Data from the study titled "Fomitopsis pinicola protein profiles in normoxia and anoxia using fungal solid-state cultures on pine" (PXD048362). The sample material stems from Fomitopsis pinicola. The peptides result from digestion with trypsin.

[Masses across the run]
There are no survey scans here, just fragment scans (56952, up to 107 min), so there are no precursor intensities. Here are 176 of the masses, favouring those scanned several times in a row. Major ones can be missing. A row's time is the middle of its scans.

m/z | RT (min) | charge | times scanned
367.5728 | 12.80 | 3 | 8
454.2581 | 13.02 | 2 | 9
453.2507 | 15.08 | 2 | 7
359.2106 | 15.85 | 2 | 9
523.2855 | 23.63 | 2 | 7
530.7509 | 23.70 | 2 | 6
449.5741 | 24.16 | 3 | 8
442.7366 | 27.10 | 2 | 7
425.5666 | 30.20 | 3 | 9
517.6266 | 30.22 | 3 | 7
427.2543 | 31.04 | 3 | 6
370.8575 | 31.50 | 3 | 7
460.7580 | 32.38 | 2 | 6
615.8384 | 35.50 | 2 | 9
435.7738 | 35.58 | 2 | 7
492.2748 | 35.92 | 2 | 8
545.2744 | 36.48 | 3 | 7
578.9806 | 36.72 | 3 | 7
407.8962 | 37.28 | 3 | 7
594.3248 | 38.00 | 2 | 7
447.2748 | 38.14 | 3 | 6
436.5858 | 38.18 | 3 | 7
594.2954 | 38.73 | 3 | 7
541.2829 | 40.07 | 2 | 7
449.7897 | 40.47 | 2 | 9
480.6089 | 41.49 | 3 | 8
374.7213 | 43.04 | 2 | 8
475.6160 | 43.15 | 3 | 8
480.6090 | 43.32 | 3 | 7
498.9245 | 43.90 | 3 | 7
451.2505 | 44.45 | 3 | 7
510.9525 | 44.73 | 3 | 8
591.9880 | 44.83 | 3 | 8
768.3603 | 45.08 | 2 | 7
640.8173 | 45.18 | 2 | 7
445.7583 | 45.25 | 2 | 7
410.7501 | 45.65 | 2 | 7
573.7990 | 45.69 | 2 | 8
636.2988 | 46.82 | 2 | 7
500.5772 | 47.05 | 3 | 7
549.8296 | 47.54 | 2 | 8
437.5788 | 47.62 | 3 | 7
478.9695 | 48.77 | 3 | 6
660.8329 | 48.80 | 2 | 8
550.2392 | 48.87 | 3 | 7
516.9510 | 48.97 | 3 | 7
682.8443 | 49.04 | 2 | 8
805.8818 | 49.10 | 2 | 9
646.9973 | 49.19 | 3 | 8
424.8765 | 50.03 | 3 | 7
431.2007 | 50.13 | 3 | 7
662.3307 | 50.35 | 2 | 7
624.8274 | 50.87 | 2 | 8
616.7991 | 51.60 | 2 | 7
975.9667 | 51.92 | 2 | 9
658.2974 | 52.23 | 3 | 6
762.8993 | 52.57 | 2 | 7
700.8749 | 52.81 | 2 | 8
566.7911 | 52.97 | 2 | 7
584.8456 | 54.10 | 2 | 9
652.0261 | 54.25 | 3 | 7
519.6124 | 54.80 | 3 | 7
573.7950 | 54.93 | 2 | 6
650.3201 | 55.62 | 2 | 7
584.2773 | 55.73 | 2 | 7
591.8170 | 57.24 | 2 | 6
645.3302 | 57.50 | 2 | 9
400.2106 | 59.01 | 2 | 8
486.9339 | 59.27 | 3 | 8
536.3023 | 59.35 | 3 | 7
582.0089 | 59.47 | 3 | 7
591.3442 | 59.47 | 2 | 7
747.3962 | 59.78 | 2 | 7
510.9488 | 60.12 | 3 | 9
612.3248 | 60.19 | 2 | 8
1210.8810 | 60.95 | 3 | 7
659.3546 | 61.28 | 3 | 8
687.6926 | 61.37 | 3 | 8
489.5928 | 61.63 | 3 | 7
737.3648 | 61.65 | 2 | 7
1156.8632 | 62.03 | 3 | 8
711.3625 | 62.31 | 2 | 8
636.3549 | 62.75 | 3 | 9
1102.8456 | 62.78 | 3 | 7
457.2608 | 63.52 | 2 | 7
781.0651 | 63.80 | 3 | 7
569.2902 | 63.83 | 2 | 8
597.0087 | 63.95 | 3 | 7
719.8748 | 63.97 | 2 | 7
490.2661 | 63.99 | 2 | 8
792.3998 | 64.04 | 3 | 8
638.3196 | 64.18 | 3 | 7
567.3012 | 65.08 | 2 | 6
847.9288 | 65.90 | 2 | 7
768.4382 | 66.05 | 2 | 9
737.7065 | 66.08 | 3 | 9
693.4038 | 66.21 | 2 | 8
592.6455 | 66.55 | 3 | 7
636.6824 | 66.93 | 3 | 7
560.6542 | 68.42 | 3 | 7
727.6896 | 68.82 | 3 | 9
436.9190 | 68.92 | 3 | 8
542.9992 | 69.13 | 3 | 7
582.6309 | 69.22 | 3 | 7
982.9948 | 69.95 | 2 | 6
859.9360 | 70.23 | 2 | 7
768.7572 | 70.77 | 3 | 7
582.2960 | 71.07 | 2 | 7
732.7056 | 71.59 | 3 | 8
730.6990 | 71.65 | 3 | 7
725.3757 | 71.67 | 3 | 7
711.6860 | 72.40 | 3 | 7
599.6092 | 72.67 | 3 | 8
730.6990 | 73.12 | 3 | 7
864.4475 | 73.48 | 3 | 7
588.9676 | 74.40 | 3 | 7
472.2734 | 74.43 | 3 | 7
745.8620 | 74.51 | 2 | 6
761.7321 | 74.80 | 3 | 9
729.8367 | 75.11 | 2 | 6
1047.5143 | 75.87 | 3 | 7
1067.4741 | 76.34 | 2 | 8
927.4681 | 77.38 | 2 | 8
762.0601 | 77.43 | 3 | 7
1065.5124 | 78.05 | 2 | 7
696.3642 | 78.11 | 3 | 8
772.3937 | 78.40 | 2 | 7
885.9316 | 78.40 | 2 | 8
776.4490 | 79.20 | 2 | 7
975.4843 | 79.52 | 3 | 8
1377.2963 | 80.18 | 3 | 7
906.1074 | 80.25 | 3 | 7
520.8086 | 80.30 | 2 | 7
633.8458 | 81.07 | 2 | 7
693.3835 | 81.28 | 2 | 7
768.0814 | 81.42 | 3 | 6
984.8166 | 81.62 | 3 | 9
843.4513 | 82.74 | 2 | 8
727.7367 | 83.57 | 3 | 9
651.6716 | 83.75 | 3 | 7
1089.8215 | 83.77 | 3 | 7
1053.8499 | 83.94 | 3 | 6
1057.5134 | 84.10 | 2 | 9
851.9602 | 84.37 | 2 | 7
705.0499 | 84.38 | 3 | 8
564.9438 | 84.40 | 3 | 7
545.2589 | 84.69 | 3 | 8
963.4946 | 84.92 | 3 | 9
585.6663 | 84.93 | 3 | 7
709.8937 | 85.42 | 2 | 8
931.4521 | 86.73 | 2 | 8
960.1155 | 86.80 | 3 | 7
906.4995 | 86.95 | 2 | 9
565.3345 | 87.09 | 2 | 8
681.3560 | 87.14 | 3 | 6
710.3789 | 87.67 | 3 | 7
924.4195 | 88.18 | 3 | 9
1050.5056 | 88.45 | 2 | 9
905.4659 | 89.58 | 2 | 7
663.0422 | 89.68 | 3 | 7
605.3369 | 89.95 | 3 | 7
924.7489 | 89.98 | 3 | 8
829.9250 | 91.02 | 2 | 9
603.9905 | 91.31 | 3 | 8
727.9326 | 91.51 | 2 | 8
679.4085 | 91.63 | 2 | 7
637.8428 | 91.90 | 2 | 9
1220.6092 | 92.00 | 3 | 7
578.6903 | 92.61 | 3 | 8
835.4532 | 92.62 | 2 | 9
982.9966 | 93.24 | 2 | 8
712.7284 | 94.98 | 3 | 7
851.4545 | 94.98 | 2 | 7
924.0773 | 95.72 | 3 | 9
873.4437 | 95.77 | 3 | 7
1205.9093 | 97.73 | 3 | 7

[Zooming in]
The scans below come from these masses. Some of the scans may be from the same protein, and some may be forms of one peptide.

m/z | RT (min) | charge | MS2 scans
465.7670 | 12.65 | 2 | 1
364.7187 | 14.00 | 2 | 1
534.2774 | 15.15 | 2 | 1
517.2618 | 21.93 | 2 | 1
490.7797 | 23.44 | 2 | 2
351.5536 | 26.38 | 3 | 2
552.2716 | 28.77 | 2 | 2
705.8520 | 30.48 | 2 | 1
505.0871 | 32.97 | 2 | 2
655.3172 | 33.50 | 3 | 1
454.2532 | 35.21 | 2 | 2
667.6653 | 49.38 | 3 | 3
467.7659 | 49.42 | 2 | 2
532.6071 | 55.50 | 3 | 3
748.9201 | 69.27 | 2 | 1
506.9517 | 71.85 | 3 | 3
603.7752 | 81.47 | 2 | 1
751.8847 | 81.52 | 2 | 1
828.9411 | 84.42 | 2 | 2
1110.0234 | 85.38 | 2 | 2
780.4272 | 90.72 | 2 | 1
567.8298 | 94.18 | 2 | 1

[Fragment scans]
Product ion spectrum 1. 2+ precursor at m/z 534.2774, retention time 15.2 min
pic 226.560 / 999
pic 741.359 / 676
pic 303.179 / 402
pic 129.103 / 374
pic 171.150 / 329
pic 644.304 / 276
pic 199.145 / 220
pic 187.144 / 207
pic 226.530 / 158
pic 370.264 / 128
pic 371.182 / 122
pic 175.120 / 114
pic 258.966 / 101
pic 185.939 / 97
ID: VVQPPEDQR
Estimated probability: 0.99
Peak assignments:
pic 226.560 / 999 <?>
pic 741.359 / 676 <y6>
pic 303.179 / 402 <y2>
pic 129.103 / 374 <?>
pic 171.150 / 329 <a2>
pic 644.304 / 276 <y5>
pic 199.145 / 220 <b2>
pic 187.144 / 207 <?>
pic 226.530 / 158 <?>
pic 370.264 / 128 <?>
pic 371.182 / 122 <y6^2>
pic 175.120 / 114 <y1>
pic 258.966 / 101 <?>
pic 185.939 / 97 <?>

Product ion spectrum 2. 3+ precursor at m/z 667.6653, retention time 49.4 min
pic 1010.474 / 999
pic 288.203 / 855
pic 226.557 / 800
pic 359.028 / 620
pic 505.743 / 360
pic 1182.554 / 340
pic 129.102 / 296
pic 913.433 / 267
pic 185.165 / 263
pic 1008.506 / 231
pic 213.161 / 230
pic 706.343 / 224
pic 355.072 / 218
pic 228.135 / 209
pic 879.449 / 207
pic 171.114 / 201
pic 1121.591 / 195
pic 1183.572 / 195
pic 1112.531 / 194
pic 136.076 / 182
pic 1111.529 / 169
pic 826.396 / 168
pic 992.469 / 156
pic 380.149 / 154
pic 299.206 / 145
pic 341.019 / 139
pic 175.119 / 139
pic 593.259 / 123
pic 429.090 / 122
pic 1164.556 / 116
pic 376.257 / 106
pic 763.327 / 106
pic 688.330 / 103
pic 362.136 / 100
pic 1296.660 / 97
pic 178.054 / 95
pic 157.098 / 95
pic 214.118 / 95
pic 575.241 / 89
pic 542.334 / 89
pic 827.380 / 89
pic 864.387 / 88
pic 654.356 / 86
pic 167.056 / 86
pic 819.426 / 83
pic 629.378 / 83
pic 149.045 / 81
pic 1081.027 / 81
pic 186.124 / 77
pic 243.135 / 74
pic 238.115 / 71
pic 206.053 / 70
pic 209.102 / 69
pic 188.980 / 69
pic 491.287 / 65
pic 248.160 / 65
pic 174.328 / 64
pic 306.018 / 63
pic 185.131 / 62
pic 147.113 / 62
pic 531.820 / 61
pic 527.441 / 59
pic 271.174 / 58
ID: IGGVESYIATPSGDYDKTK
Estimated probability: 0.99
Peak assignments:
pic 1010.474 / 999 <y9>
pic 288.203 / 855 <?>
pic 226.557 / 800 <?>
pic 359.028 / 620 <?>
pic 505.743 / 360 <y9^2>
pic 1182.554 / 340 <y11>
pic 129.102 / 296 <y1-H2O>
pic 913.433 / 267 <y8>
pic 185.165 / 263 <?>
pic 1008.506 / 231 <?>
pic 213.161 / 230 <?>
pic 706.343 / 224 <b7>
pic 355.072 / 218 <?>
pic 228.135 / 209 <b3>
pic 879.449 / 207 <?>
pic 171.114 / 201 <b2>
pic 1121.591 / 195 <?>
pic 1183.572 / 195 <?>
pic 1112.531 / 194 <y10 isotope>
pic 136.076 / 182 <imm Y>
pic 1111.529 / 169 <y10>
pic 826.396 / 168 <y7>
pic 992.469 / 156 <y9-H2O>
pic 380.149 / 154 <int. ESY>
pic 299.206 / 145 <?>
pic 341.019 / 139 <?>
pic 175.119 / 139 <?>
pic 593.259 / 123 <?>
pic 429.090 / 122 <?>
pic 1164.556 / 116 <y11-H2O>
pic 376.257 / 106 <y3>
pic 763.327 / 106 <?>
pic 688.330 / 103 <b7-H2O>
pic 362.136 / 100 <int. ESY-H2O>
pic 1296.660 / 97 <?>
pic 178.054 / 95 <?>
pic 157.098 / 95 <?>
pic 214.118 / 95 <int. GGV>
pic 575.241 / 89 <?>
pic 542.334 / 89 <?>
pic 827.380 / 89 <?>
pic 864.387 / 88 <?>
pic 654.356 / 86 <y5>
pic 167.056 / 86 <?>
pic 819.426 / 83 <b8>
pic 629.378 / 83 <?>
pic 149.045 / 81 <?>
pic 1081.027 / 81 <?>
pic 186.124 / 77 <?>
pic 243.135 / 74 <?>
pic 238.115 / 71 <?>
pic 206.053 / 70 <?>
pic 209.102 / 69 <?>
pic 188.980 / 69 <?>
pic 491.287 / 65 <y4>
pic 248.160 / 65 <y2>
pic 174.328 / 64 <?>
pic 306.018 / 63 <?>
pic 185.131 / 62 <?>
pic 147.113 / 62 <y1>
pic 531.820 / 61 <?>
pic 527.441 / 59 <?>
pic 271.174 / 58 <?>

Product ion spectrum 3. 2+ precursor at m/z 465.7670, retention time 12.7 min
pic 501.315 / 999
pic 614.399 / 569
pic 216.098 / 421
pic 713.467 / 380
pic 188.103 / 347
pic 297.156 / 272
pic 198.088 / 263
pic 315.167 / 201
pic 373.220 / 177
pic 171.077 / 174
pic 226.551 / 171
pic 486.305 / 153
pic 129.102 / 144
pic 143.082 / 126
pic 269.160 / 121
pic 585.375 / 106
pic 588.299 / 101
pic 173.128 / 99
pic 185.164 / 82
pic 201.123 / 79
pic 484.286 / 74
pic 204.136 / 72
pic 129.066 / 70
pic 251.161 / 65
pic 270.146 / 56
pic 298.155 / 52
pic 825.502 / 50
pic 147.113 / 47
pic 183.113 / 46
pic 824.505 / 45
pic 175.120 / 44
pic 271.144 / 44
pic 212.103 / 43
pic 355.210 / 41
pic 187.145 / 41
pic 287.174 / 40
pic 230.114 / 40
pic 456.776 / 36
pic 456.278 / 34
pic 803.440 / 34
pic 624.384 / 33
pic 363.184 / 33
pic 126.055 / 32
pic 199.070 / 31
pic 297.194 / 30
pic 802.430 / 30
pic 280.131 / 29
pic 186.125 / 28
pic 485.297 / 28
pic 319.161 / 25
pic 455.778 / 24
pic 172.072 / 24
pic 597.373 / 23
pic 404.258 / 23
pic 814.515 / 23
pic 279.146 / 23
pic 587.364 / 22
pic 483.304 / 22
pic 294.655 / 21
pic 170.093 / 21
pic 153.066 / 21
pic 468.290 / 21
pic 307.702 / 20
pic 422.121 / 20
ID: KGDIVVDGK
Estimated probability: 0.70
Peak assignments:
pic 501.315 / 999 <?>
pic 614.399 / 569 <?>
pic 216.098 / 421 <?>
pic 713.467 / 380 <?>
pic 188.103 / 347 <?>
pic 297.156 / 272 <?>
pic 198.088 / 263 <?>
pic 315.167 / 201 <?>
pic 373.220 / 177 <?>
pic 171.077 / 174 <?>
pic 226.551 / 171 <?>
pic 486.305 / 153 <?>
pic 129.102 / 144 <y1-H2O>
pic 143.082 / 126 <?>
pic 269.160 / 121 <?>
pic 585.375 / 106 <?>
pic 588.299 / 101 <?>
pic 173.128 / 99 <?>
pic 185.164 / 82 <?>
pic 201.123 / 79 <?>
pic 484.286 / 74 <?>
pic 204.136 / 72 <y2>
pic 129.066 / 70 <?>
pic 251.161 / 65 <?>
pic 270.146 / 56 <?>
pic 298.155 / 52 <?>
pic 825.502 / 50 <?>
pic 147.113 / 47 <y1>
pic 183.113 / 46 <?>
pic 824.505 / 45 <?>
pic 175.120 / 44 <?>
pic 271.144 / 44 <?>
pic 212.103 / 43 <?>
pic 355.210 / 41 <?>
pic 187.145 / 41 <?>
pic 287.174 / 40 <?>
pic 230.114 / 40 <?>
pic 456.776 / 36 <?>
pic 456.278 / 34 <?>
pic 803.440 / 34 <?>
pic 624.384 / 33 <?>
pic 363.184 / 33 <?>
pic 126.055 / 32 <?>
pic 199.070 / 31 <?>
pic 297.194 / 30 <?>
pic 802.430 / 30 <y8>
pic 280.131 / 29 <?>
pic 186.125 / 28 <b2>
pic 485.297 / 28 <?>
pic 319.161 / 25 <y3>
pic 455.778 / 24 <?>
pic 172.072 / 24 <?>
pic 597.373 / 23 <?>
pic 404.258 / 23 <?>
pic 814.515 / 23 <?>
pic 279.146 / 23 <?>
pic 587.364 / 22 <?>
pic 483.304 / 22 <?>
pic 294.655 / 21 <?>
pic 170.093 / 21 <?>
pic 153.066 / 21 <?>
pic 468.290 / 21 <?>
pic 307.702 / 20 <?>
pic 422.121 / 20 <?>
Probable second peptide in the scan: NTVIPTRK/2 at m/z 464.78, with b2 216.098, b3 315.167, y3 404.258, y4 501.315, y5 614.399, y6 713.467, y7 814.515

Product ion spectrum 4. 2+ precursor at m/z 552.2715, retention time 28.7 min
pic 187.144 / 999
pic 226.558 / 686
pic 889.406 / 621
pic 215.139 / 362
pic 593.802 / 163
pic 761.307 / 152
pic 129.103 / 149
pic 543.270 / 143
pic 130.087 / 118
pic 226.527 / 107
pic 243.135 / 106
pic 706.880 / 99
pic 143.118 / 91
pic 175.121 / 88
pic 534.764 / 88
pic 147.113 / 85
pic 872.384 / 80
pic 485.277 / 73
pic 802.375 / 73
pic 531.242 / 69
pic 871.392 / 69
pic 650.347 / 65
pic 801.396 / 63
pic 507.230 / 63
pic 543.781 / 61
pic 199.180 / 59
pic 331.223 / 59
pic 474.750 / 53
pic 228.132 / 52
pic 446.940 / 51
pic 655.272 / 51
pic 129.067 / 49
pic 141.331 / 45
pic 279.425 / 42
ID: unidentified

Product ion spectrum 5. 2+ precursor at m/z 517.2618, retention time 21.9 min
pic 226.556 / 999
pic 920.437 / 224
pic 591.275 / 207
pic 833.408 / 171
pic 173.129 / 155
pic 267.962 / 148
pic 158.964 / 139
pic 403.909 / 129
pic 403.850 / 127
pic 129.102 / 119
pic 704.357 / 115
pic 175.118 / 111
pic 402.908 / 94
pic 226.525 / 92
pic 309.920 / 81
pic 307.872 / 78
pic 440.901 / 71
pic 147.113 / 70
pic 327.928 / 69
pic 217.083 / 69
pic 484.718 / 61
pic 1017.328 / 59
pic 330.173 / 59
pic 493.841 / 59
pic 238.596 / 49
ID: LSEIDETAR
Estimated probability: 0.99
Peak assignments:
pic 226.556 / 999 <?>
pic 920.437 / 224 <y8>
pic 591.275 / 207 <y5>
pic 833.408 / 171 <y7>
pic 173.129 / 155 <a2>
pic 267.962 / 148 <?>
pic 158.964 / 139 <?>
pic 403.909 / 129 <?>
pic 403.850 / 127 <?>
pic 129.102 / 119 <?>
pic 704.357 / 115 <y6>
pic 175.118 / 111 <y1>
pic 402.908 / 94 <?>
pic 226.525 / 92 <?>
pic 309.920 / 81 <?>
pic 307.872 / 78 <?>
pic 440.901 / 71 <?>
pic 147.113 / 70 <?>
pic 327.928 / 69 <?>
pic 217.083 / 69 <?>
pic 484.718 / 61 <?>
pic 1017.328 / 59 <?>
pic 330.173 / 59 <y3-NH3>
pic 493.841 / 59 <?>
pic 238.596 / 49 <?>

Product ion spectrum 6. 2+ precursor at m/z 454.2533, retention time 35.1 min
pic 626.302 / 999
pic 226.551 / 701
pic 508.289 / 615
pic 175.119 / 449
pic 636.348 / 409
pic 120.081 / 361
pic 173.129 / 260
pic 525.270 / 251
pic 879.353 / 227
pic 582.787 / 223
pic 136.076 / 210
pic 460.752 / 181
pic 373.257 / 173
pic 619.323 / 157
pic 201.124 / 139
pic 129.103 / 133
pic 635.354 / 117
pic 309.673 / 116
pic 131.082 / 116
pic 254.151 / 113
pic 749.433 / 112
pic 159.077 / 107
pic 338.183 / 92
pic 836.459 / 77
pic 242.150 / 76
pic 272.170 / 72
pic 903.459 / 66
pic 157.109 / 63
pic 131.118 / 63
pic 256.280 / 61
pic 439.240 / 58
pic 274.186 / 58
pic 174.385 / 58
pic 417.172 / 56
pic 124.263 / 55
ID: ASLQGLYR
Estimated probability: 0.99
Peak assignments:
pic 626.302 / 999 <?>
pic 226.551 / 701 <?>
pic 508.289 / 615 <y4>
pic 175.119 / 449 <y1>
pic 636.348 / 409 <y5>
pic 120.081 / 361 <?>
pic 173.129 / 260 <?>
pic 525.270 / 251 <?>
pic 879.353 / 227 <?>
pic 582.787 / 223 <?>
pic 136.076 / 210 <imm Y>
pic 460.752 / 181 <?>
pic 373.257 / 173 <?>
pic 619.323 / 157 <y5-NH3>
pic 201.124 / 139 <?>
pic 129.103 / 133 <?>
pic 635.354 / 117 <?>
pic 309.673 / 116 <?>
pic 131.082 / 116 <a2>
pic 254.151 / 113 <b3-H2O>
pic 749.433 / 112 <y6>
pic 159.077 / 107 <b2>
pic 338.183 / 92 <y2>
pic 836.459 / 77 <y7>
pic 242.150 / 76 <?>
pic 272.170 / 72 <?>
pic 903.459 / 66 <?>
pic 157.109 / 63 <y1-H2O>
pic 131.118 / 63 <?>
pic 256.280 / 61 <?>
pic 439.240 / 58 <?>
pic 274.186 / 58 <?>
pic 174.385 / 58 <?>
pic 417.172 / 56 <?>
pic 124.263 / 55 <?>

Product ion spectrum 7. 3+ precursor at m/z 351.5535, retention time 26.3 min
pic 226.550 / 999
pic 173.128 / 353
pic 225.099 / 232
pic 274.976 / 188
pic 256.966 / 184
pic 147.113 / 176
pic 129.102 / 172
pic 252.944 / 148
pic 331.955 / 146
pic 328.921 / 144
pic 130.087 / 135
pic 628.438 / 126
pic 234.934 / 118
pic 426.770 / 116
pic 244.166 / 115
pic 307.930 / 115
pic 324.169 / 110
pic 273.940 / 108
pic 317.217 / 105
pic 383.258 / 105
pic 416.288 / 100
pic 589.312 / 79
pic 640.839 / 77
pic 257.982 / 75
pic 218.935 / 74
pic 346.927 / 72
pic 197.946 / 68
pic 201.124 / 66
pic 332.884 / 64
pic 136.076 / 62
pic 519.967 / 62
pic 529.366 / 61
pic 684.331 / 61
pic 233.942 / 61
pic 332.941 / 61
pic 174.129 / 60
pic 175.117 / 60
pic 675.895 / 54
ID: TVSHVIVGLK
Estimated probability: 0.99
Peak assignments:
pic 226.550 / 999 <?>
pic 173.128 / 353 <a2>
pic 225.099 / 232 <?>
pic 274.976 / 188 <?>
pic 256.966 / 184 <?>
pic 147.113 / 176 <y1>
pic 129.102 / 172 <y1-H2O>
pic 252.944 / 148 <?>
pic 331.955 / 146 <?>
pic 328.921 / 144 <?>
pic 130.087 / 135 <y1-NH3>
pic 628.438 / 126 <y6>
pic 234.934 / 118 <?>
pic 426.770 / 116 <y8^2>
pic 244.166 / 115 <?>
pic 307.930 / 115 <?>
pic 324.169 / 110 <int. VSH>
pic 273.940 / 108 <?>
pic 317.217 / 105 <y3>
pic 383.258 / 105 <y7^2>
pic 416.288 / 100 <y4>
pic 589.312 / 79 <?>
pic 640.839 / 77 <?>
pic 257.982 / 75 <?>
pic 218.935 / 74 <?>
pic 346.927 / 72 <?>
pic 197.946 / 68 <?>
pic 201.124 / 66 <b2>
pic 332.884 / 64 <?>
pic 136.076 / 62 <?>
pic 519.967 / 62 <?>
pic 529.366 / 61 <y5>
pic 684.331 / 61 <?>
pic 233.942 / 61 <?>
pic 332.941 / 61 <?>
pic 174.129 / 60 <a2 isotope>
pic 175.117 / 60 <?>
pic 675.895 / 54 <?>

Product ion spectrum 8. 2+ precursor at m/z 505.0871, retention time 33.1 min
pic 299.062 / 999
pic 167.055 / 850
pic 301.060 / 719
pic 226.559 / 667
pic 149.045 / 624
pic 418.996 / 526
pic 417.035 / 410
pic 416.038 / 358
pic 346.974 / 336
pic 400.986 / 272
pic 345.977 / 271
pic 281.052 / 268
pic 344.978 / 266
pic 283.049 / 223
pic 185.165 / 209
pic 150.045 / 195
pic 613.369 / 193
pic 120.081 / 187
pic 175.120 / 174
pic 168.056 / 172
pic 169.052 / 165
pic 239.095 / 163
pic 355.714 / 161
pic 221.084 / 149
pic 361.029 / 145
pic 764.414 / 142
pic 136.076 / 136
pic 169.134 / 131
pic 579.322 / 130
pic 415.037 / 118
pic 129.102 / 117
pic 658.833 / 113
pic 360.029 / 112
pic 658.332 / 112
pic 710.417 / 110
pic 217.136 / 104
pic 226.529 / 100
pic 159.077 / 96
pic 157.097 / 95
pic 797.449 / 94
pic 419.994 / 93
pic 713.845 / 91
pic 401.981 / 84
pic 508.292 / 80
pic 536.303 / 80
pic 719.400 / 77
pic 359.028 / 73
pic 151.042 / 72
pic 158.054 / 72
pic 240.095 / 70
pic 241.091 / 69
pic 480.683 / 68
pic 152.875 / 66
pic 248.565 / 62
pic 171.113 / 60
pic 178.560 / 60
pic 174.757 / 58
ID: no peptide assigned

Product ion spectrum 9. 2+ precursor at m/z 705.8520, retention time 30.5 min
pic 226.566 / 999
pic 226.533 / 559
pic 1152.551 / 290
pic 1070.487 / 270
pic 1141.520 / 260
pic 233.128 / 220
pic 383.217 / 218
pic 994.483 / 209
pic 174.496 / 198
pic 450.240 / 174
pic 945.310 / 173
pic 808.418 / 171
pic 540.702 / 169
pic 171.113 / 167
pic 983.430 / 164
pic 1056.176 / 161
ID: IGVASTNNGFSSTR
Estimated probability: 0.90
Peak assignments:
pic 226.566 / 999 <?>
pic 226.533 / 559 <?>
pic 1152.551 / 290 <?>
pic 1070.487 / 270 <y10>
pic 1141.520 / 260 <y11>
pic 233.128 / 220 <?>
pic 383.217 / 218 <?>
pic 994.483 / 209 <?>
pic 174.496 / 198 <?>
pic 450.240 / 174 <y4>
pic 945.310 / 173 <?>
pic 808.418 / 171 <?>
pic 540.702 / 169 <?>
pic 171.113 / 167 <b2>
pic 983.430 / 164 <?>
pic 1056.176 / 161 <?>

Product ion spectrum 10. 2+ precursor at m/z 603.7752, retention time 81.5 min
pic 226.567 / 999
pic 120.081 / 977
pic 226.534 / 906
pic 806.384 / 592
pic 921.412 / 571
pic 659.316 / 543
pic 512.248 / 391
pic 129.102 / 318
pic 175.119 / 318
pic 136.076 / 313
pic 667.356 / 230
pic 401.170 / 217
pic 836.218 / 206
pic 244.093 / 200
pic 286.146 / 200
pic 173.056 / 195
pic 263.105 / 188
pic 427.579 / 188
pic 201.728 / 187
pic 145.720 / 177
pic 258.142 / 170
ID: DGLDFFYSSR
Estimated probability: 0.99
Peak assignments:
pic 226.567 / 999 <?>
pic 120.081 / 977 <imm F>
pic 226.534 / 906 <?>
pic 806.384 / 592 <y6>
pic 921.412 / 571 <y7>
pic 659.316 / 543 <y5>
pic 512.248 / 391 <y4>
pic 129.102 / 318 <?>
pic 175.119 / 318 <y1>
pic 136.076 / 313 <imm Y>
pic 667.356 / 230 <?>
pic 401.170 / 217 <b4>
pic 836.218 / 206 <?>
pic 244.093 / 200 <?>
pic 286.146 / 200 <?>
pic 173.056 / 195 <b2>
pic 263.105 / 188 <int. DF>
pic 427.579 / 188 <?>
pic 201.728 / 187 <?>
pic 145.720 / 177 <?>
pic 258.142 / 170 <a3>

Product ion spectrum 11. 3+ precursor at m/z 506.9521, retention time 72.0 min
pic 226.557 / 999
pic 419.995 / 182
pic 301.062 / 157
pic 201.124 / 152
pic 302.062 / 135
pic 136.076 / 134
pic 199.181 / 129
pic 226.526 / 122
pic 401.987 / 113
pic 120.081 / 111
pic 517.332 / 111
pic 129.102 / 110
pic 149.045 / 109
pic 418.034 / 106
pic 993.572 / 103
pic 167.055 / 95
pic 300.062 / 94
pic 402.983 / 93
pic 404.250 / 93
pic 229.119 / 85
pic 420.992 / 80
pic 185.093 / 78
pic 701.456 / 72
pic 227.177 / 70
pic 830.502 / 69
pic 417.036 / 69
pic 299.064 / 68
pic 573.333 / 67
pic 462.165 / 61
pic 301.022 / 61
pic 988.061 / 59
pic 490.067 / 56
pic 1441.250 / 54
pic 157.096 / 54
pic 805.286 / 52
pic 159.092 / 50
ID: LDPSIYEAILKEK
Estimated probability: 0.99
Peak assignments:
pic 226.557 / 999 <?>
pic 419.995 / 182 <?>
pic 301.062 / 157 <?>
pic 201.124 / 152 <a2>
pic 302.062 / 135 <?>
pic 136.076 / 134 <imm Y>
pic 199.181 / 129 <?>
pic 226.526 / 122 <?>
pic 401.987 / 113 <?>
pic 120.081 / 111 <?>
pic 517.332 / 111 <y4>
pic 129.102 / 110 <y1-H2O>
pic 149.045 / 109 <?>
pic 418.034 / 106 <?>
pic 993.572 / 103 <y8>
pic 167.055 / 95 <?>
pic 300.062 / 94 <?>
pic 402.983 / 93 <?>
pic 404.250 / 93 <y3>
pic 229.119 / 85 <b2>
pic 420.992 / 80 <?>
pic 185.093 / 78 <?>
pic 701.456 / 72 <y6>
pic 227.177 / 70 <?>
pic 830.502 / 69 <y7>
pic 417.036 / 69 <?>
pic 299.064 / 68 <?>
pic 573.333 / 67 <?>
pic 462.165 / 61 <?>
pic 301.022 / 61 <?>
pic 988.061 / 59 <?>
pic 490.067 / 56 <?>
pic 1441.250 / 54 <?>
pic 157.096 / 54 <?>
pic 805.286 / 52 <?>
pic 159.092 / 50 <?>

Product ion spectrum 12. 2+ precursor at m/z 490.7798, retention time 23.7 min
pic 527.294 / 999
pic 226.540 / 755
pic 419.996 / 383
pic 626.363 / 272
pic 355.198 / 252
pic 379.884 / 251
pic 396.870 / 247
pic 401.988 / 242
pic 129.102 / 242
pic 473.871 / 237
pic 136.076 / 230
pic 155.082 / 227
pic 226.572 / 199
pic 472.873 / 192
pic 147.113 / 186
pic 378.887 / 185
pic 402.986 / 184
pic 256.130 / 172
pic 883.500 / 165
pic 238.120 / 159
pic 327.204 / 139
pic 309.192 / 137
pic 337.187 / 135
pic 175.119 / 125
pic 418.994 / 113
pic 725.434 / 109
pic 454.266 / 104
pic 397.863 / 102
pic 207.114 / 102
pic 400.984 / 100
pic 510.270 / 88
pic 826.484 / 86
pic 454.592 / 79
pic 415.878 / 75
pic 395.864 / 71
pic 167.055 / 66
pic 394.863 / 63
ID: PGTVVPSAPR
Estimated probability: 0.99
Peak assignments:
pic 527.294 / 999 <y5>
pic 226.540 / 755 <?>
pic 419.996 / 383 <?>
pic 626.363 / 272 <y6>
pic 355.198 / 252 <b4>
pic 379.884 / 251 <?>
pic 396.870 / 247 <?>
pic 401.988 / 242 <?>
pic 129.102 / 242 <?>
pic 473.871 / 237 <?>
pic 136.076 / 230 <?>
pic 155.082 / 227 <b2>
pic 226.572 / 199 <?>
pic 472.873 / 192 <?>
pic 147.113 / 186 <?>
pic 378.887 / 185 <?>
pic 402.986 / 184 <?>
pic 256.130 / 172 <b3>
pic 883.500 / 165 <y9>
pic 238.120 / 159 <b3-H2O>
pic 327.204 / 139 <a4>
pic 309.192 / 137 <?>
pic 337.187 / 135 <b4-H2O>
pic 175.119 / 125 <y1>
pic 418.994 / 113 <?>
pic 725.434 / 109 <y7>
pic 454.266 / 104 <b5>
pic 397.863 / 102 <?>
pic 207.114 / 102 <?>
pic 400.984 / 100 <?>
pic 510.270 / 88 <y5-NH3>
pic 826.484 / 86 <y8>
pic 454.592 / 79 <?>
pic 415.878 / 75 <?>
pic 395.864 / 71 <?>
pic 167.055 / 66 <?>
pic 394.863 / 63 <?>

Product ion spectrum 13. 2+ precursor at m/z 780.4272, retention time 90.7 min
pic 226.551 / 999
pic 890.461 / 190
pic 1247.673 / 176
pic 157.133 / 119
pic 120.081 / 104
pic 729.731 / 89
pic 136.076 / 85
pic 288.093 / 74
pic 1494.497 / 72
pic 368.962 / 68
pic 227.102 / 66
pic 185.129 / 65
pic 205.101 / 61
ID: ALQPFLPEIGEFAK
Estimated probability: 0.60
Peak assignments:
pic 226.551 / 999 <?>
pic 890.461 / 190 <y8>
pic 1247.673 / 176 <y11>
pic 157.133 / 119 <a2>
pic 120.081 / 104 <imm F>
pic 729.731 / 89 <?>
pic 136.076 / 85 <?>
pic 288.093 / 74 <?>
pic 1494.497 / 72 <?>
pic 368.962 / 68 <?>
pic 227.102 / 66 <?>
pic 185.129 / 65 <b2>
pic 205.101 / 61 <?>

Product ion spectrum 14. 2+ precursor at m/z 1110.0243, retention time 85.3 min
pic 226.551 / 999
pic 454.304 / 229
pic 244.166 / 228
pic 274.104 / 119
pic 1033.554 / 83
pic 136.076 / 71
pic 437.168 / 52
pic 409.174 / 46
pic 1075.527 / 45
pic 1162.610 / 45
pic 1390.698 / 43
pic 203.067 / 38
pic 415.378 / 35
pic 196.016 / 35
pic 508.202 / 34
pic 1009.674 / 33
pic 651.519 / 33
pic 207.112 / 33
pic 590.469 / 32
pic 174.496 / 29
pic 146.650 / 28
ID: SDAYASSFDLESETYVPLPK
Estimated probability: 0.90
Peak assignments:
pic 226.551 / 999 <?>
pic 454.304 / 229 <y4>
pic 244.166 / 228 <y2>
pic 274.104 / 119 <b3>
pic 1033.554 / 83 <y9>
pic 136.076 / 71 <imm Y>
pic 437.168 / 52 <b4>
pic 409.174 / 46 <a4>
pic 1075.527 / 45 <?>
pic 1162.610 / 45 <y10>
pic 1390.698 / 43 <?>
pic 203.067 / 38 <b2>
pic 415.378 / 35 <?>
pic 196.016 / 35 <?>
pic 508.202 / 34 <b5>
pic 1009.674 / 33 <?>
pic 651.519 / 33 <?>
pic 207.112 / 33 <?>
pic 590.469 / 32 <?>
pic 174.496 / 29 <?>
pic 146.650 / 28 <?>

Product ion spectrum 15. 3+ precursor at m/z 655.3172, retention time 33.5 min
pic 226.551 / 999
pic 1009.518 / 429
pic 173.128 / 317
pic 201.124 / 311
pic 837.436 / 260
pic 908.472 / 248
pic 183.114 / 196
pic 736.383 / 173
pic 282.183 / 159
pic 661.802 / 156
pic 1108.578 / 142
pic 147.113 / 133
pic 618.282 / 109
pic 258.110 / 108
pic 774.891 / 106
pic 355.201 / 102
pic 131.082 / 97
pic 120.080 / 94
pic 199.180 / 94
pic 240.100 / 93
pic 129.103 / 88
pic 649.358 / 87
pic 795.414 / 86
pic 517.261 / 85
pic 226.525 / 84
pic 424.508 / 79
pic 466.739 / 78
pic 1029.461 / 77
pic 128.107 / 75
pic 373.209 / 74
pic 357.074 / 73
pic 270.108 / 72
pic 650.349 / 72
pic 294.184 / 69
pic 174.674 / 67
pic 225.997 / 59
ID: ASEQLLSSDTHTNTANFK
Estimated probability: 0.90
Peak assignments:
pic 226.551 / 999 <?>
pic 1009.518 / 429 <?>
pic 173.128 / 317 <?>
pic 201.124 / 311 <?>
pic 837.436 / 260 <?>
pic 908.472 / 248 <?>
pic 183.114 / 196 <?>
pic 736.383 / 173 <?>
pic 282.183 / 159 <?>
pic 661.802 / 156 <y12^2>
pic 1108.578 / 142 <?>
pic 147.113 / 133 <y1>
pic 618.282 / 109 <y11^2>
pic 258.110 / 108 <?>
pic 774.891 / 106 <y14^2>
pic 355.201 / 102 <?>
pic 131.082 / 97 <a2>
pic 120.080 / 94 <imm F>
pic 199.180 / 94 <?>
pic 240.100 / 93 <?>
pic 129.103 / 88 <y1-H2O>
pic 649.358 / 87 <?>
pic 795.414 / 86 <y7>
pic 517.261 / 85 <y9^2>
pic 226.525 / 84 <?>
pic 424.508 / 79 <?>
pic 466.739 / 78 <y8^2>
pic 1029.461 / 77 <?>
pic 128.107 / 75 <?>
pic 373.209 / 74 <?>
pic 357.074 / 73 <?>
pic 270.108 / 72 <b3-H2O>
pic 650.349 / 72 <?>
pic 294.184 / 69 <y2>
pic 174.674 / 67 <?>
pic 225.997 / 59 <?>

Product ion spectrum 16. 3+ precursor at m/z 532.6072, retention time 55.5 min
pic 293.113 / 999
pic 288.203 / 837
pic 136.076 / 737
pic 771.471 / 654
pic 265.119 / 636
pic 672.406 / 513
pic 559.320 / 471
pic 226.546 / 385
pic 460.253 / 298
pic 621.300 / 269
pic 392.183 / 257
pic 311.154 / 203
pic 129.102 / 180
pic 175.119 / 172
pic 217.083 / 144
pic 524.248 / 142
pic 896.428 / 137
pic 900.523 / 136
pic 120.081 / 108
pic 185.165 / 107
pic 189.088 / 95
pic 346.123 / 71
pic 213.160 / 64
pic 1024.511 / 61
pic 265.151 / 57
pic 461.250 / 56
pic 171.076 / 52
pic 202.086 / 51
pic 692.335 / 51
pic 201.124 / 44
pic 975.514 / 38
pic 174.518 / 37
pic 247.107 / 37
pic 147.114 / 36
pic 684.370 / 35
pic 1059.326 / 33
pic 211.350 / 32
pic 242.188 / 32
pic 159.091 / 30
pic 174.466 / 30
ID: TDEILKGFAPGYER
Estimated probability: 0.99
Peak assignments:
pic 293.113 / 999 <?>
pic 288.203 / 837 <?>
pic 136.076 / 737 <imm Y>
pic 771.471 / 654 <?>
pic 265.119 / 636 <?>
pic 672.406 / 513 <?>
pic 559.320 / 471 <?>
pic 226.546 / 385 <?>
pic 460.253 / 298 <?>
pic 621.300 / 269 <y5>
pic 392.183 / 257 <?>
pic 311.154 / 203 <y5^2>
pic 129.102 / 180 <?>
pic 175.119 / 172 <y1>
pic 217.083 / 144 <b2>
pic 524.248 / 142 <y4>
pic 896.428 / 137 <y8>
pic 900.523 / 136 <?>
pic 120.081 / 108 <imm F>
pic 185.165 / 107 <?>
pic 189.088 / 95 <a2>
pic 346.123 / 71 <b3>
pic 213.160 / 64 <?>
pic 1024.511 / 61 <y9>
pic 265.151 / 57 <?>
pic 461.250 / 56 <?>
pic 171.076 / 52 <?>
pic 202.086 / 51 <?>
pic 692.335 / 51 <y6>
pic 201.124 / 44 <?>
pic 975.514 / 38 <b9>
pic 174.518 / 37 <?>
pic 247.107 / 37 <?>
pic 147.114 / 36 <?>
pic 684.370 / 35 <?>
pic 1059.326 / 33 <?>
pic 211.350 / 32 <?>
pic 242.188 / 32 <?>
pic 159.091 / 30 <?>
pic 174.466 / 30 <?>
Probable second peptide in the scan: YEVLVGDIR/2 at m/z 532.29, with y2 288.203, b2 293.113, b3 392.183, y4 460.253, y5 559.320, y6 672.406, y7 771.471

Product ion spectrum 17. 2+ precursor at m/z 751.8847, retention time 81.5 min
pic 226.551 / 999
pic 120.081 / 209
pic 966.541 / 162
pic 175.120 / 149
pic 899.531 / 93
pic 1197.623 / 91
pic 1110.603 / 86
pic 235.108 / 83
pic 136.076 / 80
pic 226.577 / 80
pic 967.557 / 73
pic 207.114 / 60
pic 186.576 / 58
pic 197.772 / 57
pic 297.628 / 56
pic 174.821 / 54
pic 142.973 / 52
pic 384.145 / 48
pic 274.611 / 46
ID: FSASGSPSLAYFLR
Estimated probability: 0.90
Peak assignments:
pic 226.551 / 999 <?>
pic 120.081 / 209 <imm F>
pic 966.541 / 162 <y8>
pic 175.120 / 149 <y1>
pic 899.531 / 93 <?>
pic 1197.623 / 91 <y11>
pic 1110.603 / 86 <y10>
pic 235.108 / 83 <b2>
pic 136.076 / 80 <imm Y>
pic 226.577 / 80 <?>
pic 967.557 / 73 <?>
pic 207.114 / 60 <a2>
pic 186.576 / 58 <?>
pic 197.772 / 57 <?>
pic 297.628 / 56 <?>
pic 174.821 / 54 <?>
pic 142.973 / 52 <?>
pic 384.145 / 48 <?>
pic 274.611 / 46 <?>

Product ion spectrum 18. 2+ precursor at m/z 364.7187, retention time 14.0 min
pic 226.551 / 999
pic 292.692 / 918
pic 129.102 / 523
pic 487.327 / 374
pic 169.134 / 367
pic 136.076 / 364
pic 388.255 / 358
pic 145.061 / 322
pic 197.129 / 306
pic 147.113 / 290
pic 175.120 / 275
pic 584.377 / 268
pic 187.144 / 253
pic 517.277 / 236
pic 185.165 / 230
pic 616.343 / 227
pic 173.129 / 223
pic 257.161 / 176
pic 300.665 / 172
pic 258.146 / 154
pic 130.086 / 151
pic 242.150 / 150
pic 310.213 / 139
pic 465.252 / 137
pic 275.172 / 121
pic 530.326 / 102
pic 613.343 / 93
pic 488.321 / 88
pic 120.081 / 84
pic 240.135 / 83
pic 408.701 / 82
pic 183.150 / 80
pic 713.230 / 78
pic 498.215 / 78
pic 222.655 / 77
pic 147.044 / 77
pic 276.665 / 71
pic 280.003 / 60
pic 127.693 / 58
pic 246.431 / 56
ID: GSPVLQK
Estimated probability: 0.90
Peak assignments:
pic 226.551 / 999 <?>
pic 292.692 / 918 <y5^2>
pic 129.102 / 523 <y1-H2O>
pic 487.327 / 374 <y4>
pic 169.134 / 367 <?>
pic 136.076 / 364 <?>
pic 388.255 / 358 <y3>
pic 145.061 / 322 <b2>
pic 197.129 / 306 <?>
pic 147.113 / 290 <y1>
pic 175.120 / 275 <?>
pic 584.377 / 268 <y5>
pic 187.144 / 253 <?>
pic 517.277 / 236 <?>
pic 185.165 / 230 <?>
pic 616.343 / 227 <?>
pic 173.129 / 223 <?>
pic 257.161 / 176 <y2-H2O>
pic 300.665 / 172 <?>
pic 258.146 / 154 <y2-NH3>
pic 130.086 / 151 <y1-NH3>
pic 242.150 / 150 <?>
pic 310.213 / 139 <int. PVL>
pic 465.252 / 137 <?>
pic 275.172 / 121 <y2>
pic 530.326 / 102 <?>
pic 613.343 / 93 <?>
pic 488.321 / 88 <?>
pic 120.081 / 84 <?>
pic 240.135 / 83 <?>
pic 408.701 / 82 <?>
pic 183.150 / 80 <?>
pic 713.230 / 78 <?>
pic 498.215 / 78 <?>
pic 222.655 / 77 <?>
pic 147.044 / 77 <?>
pic 276.665 / 71 <?>
pic 280.003 / 60 <?>
pic 127.693 / 58 <?>
pic 246.431 / 56 <?>

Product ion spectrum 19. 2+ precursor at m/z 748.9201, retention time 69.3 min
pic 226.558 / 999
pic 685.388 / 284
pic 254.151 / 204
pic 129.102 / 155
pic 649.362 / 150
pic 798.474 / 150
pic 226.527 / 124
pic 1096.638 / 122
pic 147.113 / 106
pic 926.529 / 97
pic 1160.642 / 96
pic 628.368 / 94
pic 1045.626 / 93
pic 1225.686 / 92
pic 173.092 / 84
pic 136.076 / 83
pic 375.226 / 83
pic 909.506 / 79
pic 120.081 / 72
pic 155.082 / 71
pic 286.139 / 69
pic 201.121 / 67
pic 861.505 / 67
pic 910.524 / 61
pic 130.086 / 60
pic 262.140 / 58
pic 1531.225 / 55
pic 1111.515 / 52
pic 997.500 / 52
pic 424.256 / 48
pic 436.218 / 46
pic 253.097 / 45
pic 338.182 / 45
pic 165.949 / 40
ID: ATVEGLQLGPGVLDK
Estimated probability: 0.99
Peak assignments:
pic 226.558 / 999 <?>
pic 685.388 / 284 <y7>
pic 254.151 / 204 <b3-H2O>
pic 129.102 / 155 <y1-H2O>
pic 649.362 / 150 <?>
pic 798.474 / 150 <y8>
pic 226.527 / 124 <?>
pic 1096.638 / 122 <y11>
pic 147.113 / 106 <y1>
pic 926.529 / 97 <y9>
pic 1160.642 / 96 <?>
pic 628.368 / 94 <y6>
pic 1045.626 / 93 <?>
pic 1225.686 / 92 <y12>
pic 173.092 / 84 <b2>
pic 136.076 / 83 <?>
pic 375.226 / 83 <y3>
pic 909.506 / 79 <y9-NH3>
pic 120.081 / 72 <?>
pic 155.082 / 71 <b2-H2O>
pic 286.139 / 69 <int. VEG>
pic 201.121 / 67 <?>
pic 861.505 / 67 <?>
pic 910.524 / 61 <?>
pic 130.086 / 60 <y1-NH3>
pic 262.140 / 58 <y2>
pic 1531.225 / 55 <?>
pic 1111.515 / 52 <?>
pic 997.500 / 52 <?>
pic 424.256 / 48 <?>
pic 436.218 / 46 <?>
pic 253.097 / 45 <?>
pic 338.182 / 45 <?>
pic 165.949 / 40 <?>

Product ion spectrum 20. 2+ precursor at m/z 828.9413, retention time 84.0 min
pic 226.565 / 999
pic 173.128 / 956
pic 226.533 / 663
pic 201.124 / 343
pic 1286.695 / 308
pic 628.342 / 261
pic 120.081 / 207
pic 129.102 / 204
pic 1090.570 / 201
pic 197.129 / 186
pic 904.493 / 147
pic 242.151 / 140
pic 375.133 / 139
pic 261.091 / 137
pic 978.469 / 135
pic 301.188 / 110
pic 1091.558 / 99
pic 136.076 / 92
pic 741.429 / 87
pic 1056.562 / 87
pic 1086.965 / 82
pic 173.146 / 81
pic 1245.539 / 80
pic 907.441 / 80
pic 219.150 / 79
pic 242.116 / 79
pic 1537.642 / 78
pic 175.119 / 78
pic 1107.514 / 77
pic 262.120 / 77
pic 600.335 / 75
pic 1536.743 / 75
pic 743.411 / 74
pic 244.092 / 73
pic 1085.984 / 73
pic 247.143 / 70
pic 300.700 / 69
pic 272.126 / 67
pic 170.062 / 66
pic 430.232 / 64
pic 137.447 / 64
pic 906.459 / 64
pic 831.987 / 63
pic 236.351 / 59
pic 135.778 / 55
ID: AAVEPVWYLPGVAER
Estimated probability: 0.99
Peak assignments:
pic 226.565 / 999 <?>
pic 173.128 / 956 <?>
pic 226.533 / 663 <?>
pic 201.124 / 343 <?>
pic 1286.695 / 308 <y11>
pic 628.342 / 261 <y6>
pic 120.081 / 207 <?>
pic 129.102 / 204 <?>
pic 1090.570 / 201 <y9>
pic 197.129 / 186 <?>
pic 904.493 / 147 <y8>
pic 242.151 / 140 <b3>
pic 375.133 / 139 <?>
pic 261.091 / 137 <?>
pic 978.469 / 135 <?>
pic 301.188 / 110 <?>
pic 1091.558 / 99 <?>
pic 136.076 / 92 <imm Y>
pic 741.429 / 87 <y7>
pic 1056.562 / 87 <?>
pic 1086.965 / 82 <?>
pic 173.146 / 81 <?>
pic 1245.539 / 80 <?>
pic 907.441 / 80 <?>
pic 219.150 / 79 <?>
pic 242.116 / 79 <?>
pic 1537.642 / 78 <?>
pic 175.119 / 78 <y1>
pic 1107.514 / 77 <?>
pic 262.120 / 77 <?>
pic 600.335 / 75 <?>
pic 1536.743 / 75 <?>
pic 743.411 / 74 <?>
pic 244.092 / 73 <?>
pic 1085.984 / 73 <?>
pic 247.143 / 70 <?>
pic 300.700 / 69 <?>
pic 272.126 / 67 <?>
pic 170.062 / 66 <?>
pic 430.232 / 64 <?>
pic 137.447 / 64 <?>
pic 906.459 / 64 <?>
pic 831.987 / 63 <?>
pic 236.351 / 59 <?>
pic 135.778 / 55 <?>

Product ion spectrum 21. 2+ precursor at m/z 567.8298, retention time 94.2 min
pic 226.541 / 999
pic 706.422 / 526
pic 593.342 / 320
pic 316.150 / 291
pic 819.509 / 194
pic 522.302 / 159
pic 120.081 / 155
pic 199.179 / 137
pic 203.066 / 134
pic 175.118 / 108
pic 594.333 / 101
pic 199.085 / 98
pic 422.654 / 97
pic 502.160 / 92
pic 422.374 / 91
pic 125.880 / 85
ID: SDLLIASLFR
Estimated probability: 0.99
Peak assignments:
pic 226.541 / 999 <?>
pic 706.422 / 526 <y6>
pic 593.342 / 320 <y5>
pic 316.150 / 291 <b3>
pic 819.509 / 194 <y7>
pic 522.302 / 159 <y4>
pic 120.081 / 155 <imm F>
pic 199.179 / 137 <?>
pic 203.066 / 134 <b2>
pic 175.118 / 108 <y1>
pic 594.333 / 101 <?>
pic 199.085 / 98 <?>
pic 422.654 / 97 <?>
pic 502.160 / 92 <?>
pic 422.374 / 91 <?>
pic 125.880 / 85 <?>

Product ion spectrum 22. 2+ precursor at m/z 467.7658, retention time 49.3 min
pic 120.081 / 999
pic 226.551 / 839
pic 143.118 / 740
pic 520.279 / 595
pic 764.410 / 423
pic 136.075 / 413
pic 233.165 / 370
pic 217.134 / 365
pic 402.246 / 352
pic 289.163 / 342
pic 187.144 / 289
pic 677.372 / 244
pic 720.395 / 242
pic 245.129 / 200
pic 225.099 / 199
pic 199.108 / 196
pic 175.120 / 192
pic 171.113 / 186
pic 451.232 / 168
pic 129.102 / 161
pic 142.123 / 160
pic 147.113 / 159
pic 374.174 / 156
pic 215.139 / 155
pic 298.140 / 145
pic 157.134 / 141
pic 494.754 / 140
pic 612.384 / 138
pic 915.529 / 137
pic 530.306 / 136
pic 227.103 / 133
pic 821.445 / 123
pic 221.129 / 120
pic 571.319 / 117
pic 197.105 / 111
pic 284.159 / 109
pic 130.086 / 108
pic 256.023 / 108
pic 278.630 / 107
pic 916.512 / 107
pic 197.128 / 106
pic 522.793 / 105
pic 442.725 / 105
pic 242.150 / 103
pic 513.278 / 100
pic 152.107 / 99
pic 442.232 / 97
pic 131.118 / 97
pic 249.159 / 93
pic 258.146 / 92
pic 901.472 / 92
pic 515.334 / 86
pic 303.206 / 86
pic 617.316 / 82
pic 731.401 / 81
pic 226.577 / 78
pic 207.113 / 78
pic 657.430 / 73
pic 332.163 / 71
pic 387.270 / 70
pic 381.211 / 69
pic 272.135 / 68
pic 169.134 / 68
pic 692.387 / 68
ID: LTSLPFEK
Estimated probability: 0.95
Peak assignments:
pic 120.081 / 999 <imm F>
pic 226.551 / 839 <?>
pic 143.118 / 740 <?>
pic 520.279 / 595 <y4>
pic 764.410 / 423 <?>
pic 136.075 / 413 <?>
pic 233.165 / 370 <?>
pic 217.134 / 365 <?>
pic 402.246 / 352 <?>
pic 289.163 / 342 <?>
pic 187.144 / 289 <a2>
pic 677.372 / 244 <?>
pic 720.395 / 242 <y6>
pic 245.129 / 200 <?>
pic 225.099 / 199 <?>
pic 199.108 / 196 <?>
pic 175.120 / 192 <?>
pic 171.113 / 186 <?>
pic 451.232 / 168 <?>
pic 129.102 / 161 <y1-H2O>
pic 142.123 / 160 <?>
pic 147.113 / 159 <y1>
pic 374.174 / 156 <int. PFE>
pic 215.139 / 155 <b2>
pic 298.140 / 145 <?>
pic 157.134 / 141 <?>
pic 494.754 / 140 <?>
pic 612.384 / 138 <?>
pic 915.529 / 137 <?>
pic 530.306 / 136 <?>
pic 227.103 / 133 <?>
pic 821.445 / 123 <y7>
pic 221.129 / 120 <?>
pic 571.319 / 117 <?>
pic 197.105 / 111 <?>
pic 284.159 / 109 <b3-H2O>
pic 130.086 / 108 <y1-NH3>
pic 256.023 / 108 <?>
pic 278.630 / 107 <?>
pic 916.512 / 107 <?>
pic 197.128 / 106 <b2-H2O>
pic 522.793 / 105 <?>
pic 442.725 / 105 <?>
pic 242.150 / 103 <?>
pic 513.278 / 100 <?>
pic 152.107 / 99 <?>
pic 442.232 / 97 <?>
pic 131.118 / 97 <?>
pic 249.159 / 93 <?>
pic 258.146 / 92 <y2-H2O>
pic 901.472 / 92 <?>
pic 515.334 / 86 <?>
pic 303.206 / 86 <?>
pic 617.316 / 82 <?>
pic 731.401 / 81 <?>
pic 226.577 / 78 <?>
pic 207.113 / 78 <?>
pic 657.430 / 73 <?>
pic 332.163 / 71 <?>
pic 387.270 / 70 <?>
pic 381.211 / 69 <?>
pic 272.135 / 68 <?>
pic 169.134 / 68 <?>
pic 692.387 / 68 <?>

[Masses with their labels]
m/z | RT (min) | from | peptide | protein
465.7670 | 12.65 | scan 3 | KGDIVVDGK (uncertain) | Cyclohydrolase (S8FGM9), if the peptide is right
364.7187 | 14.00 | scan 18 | GSPVLQK | Fe2OG dioxygenase domain-containing protein (S8EJ17)
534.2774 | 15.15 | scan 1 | VVQPPEDQR | Fe2OG dioxygenase domain-containing protein (S8EJ17)
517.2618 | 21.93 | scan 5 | LSEIDETAR | Cyclohydrolase (S8FGM9)
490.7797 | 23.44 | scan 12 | PGTVVPSAPR | Fe2OG dioxygenase domain-containing protein (S8EJ17)
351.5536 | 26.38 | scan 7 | TVSHVIVGLK | RuvB-like helicase (S8FN50)
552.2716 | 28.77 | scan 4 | unlabelled | -
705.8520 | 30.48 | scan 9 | IGVASTNNGFSSTR | Zn-dependent exopeptidase (S8DVZ8)
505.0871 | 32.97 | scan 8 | unlabelled | -
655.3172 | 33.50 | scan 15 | ASEQLLSSDTHTNTANFK | 60S ribosomal export protein NMD3 (S8DU21)
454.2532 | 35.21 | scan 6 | ASLQGLYR | Nuclear transport factor 2 (S8FAE3)
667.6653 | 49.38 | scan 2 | IGGVESYIATPSGDYDKTK | Dienelactone hydrolase domain-containing protein (S8FHW2)
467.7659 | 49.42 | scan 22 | LTSLPFEK | Nuclear transport factor 2 (S8FAE3)
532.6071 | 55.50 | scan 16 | TDEILKGFAPGYER | Dienelactone hydrolase domain-containing protein (S8FHW2)
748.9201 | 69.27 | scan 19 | ATVEGLQLGPGVLDK | RuvB-like helicase (S8FN50)
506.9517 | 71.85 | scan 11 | LDPSIYEAILKEK | RuvB-like helicase (S8FN50)
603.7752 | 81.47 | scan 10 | DGLDFFYSSR | 60S ribosomal export protein NMD3 (S8DU21)
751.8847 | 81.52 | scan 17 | FSASGSPSLAYFLR | Zn-dependent exopeptidase (S8DVZ8)
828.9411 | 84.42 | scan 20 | AAVEPVWYLPGVAER | Cyclohydrolase (S8FGM9)
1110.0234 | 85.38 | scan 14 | SDAYASSFDLESETYVPLPK | RuvB-like helicase (S8FN50)
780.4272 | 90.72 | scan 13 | ALQPFLPEIGEFAK (uncertain) | Fe2OG dioxygenase domain-containing protein (S8EJ17), if the peptide is right
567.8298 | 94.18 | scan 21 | SDLLIASLFR | Raptor N-terminal CASPase-like domain-containing protein (A0A165L818)

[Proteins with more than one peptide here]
- Scans 1, 12 and 18: 3 peptides of Fe2OG dioxygenase domain-containing protein (FOMPIDRAFT_90926, S8EJ17, Fomitopsis schrenkii). These scans cover residues 2-11, 273-281 and 305-311 of its 363 residues. Scan 13 may belong here too.
- Scans 2 and 16: 2 peptides of Dienelactone hydrolase domain-containing protein (FOMPIDRAFT_1023529, S8FHW2, Fomitopsis schrenkii). These scans cover residues 24-42 and 194-207 of its 247 residues.
- Scans 5 and 20: 2 peptides of Cyclohydrolase (FOMPIDRAFT_1031947, S8FGM9, Fomitopsis schrenkii). These scans cover residues 242-250 and 288-302 of its 539 residues. Scan 3 may belong here too.
- Scans 6 and 22: 2 peptides of Nuclear transport factor 2 (FOMPIDRAFT_1024593, S8FAE3, Fomitopsis schrenkii). These scans cover residues 24-31 and 53-60 of its 125 residues.
- Scans 7, 11, 14 and 19: 4 peptides of RuvB-like helicase (FOMPIDRAFT_1060638, S8FN50, Fomitopsis schrenkii). These scans cover residues 167-176, 186-198, 220-239 and 393-407 of its 473 residues.
- Scans 9 and 17: 2 peptides of Zn-dependent exopeptidase (FOMPIDRAFT_1132669, S8DVZ8, Fomitopsis schrenkii). These scans cover residues 514-527 and 599-612 of its 920 residues.
- Scans 10 and 15: 2 peptides of 60S ribosomal export protein NMD3 (FOMPIDRAFT_1038246, S8DU21, Fomitopsis schrenkii). These scans cover residues 189-198 and 218-235 of its 553 residues.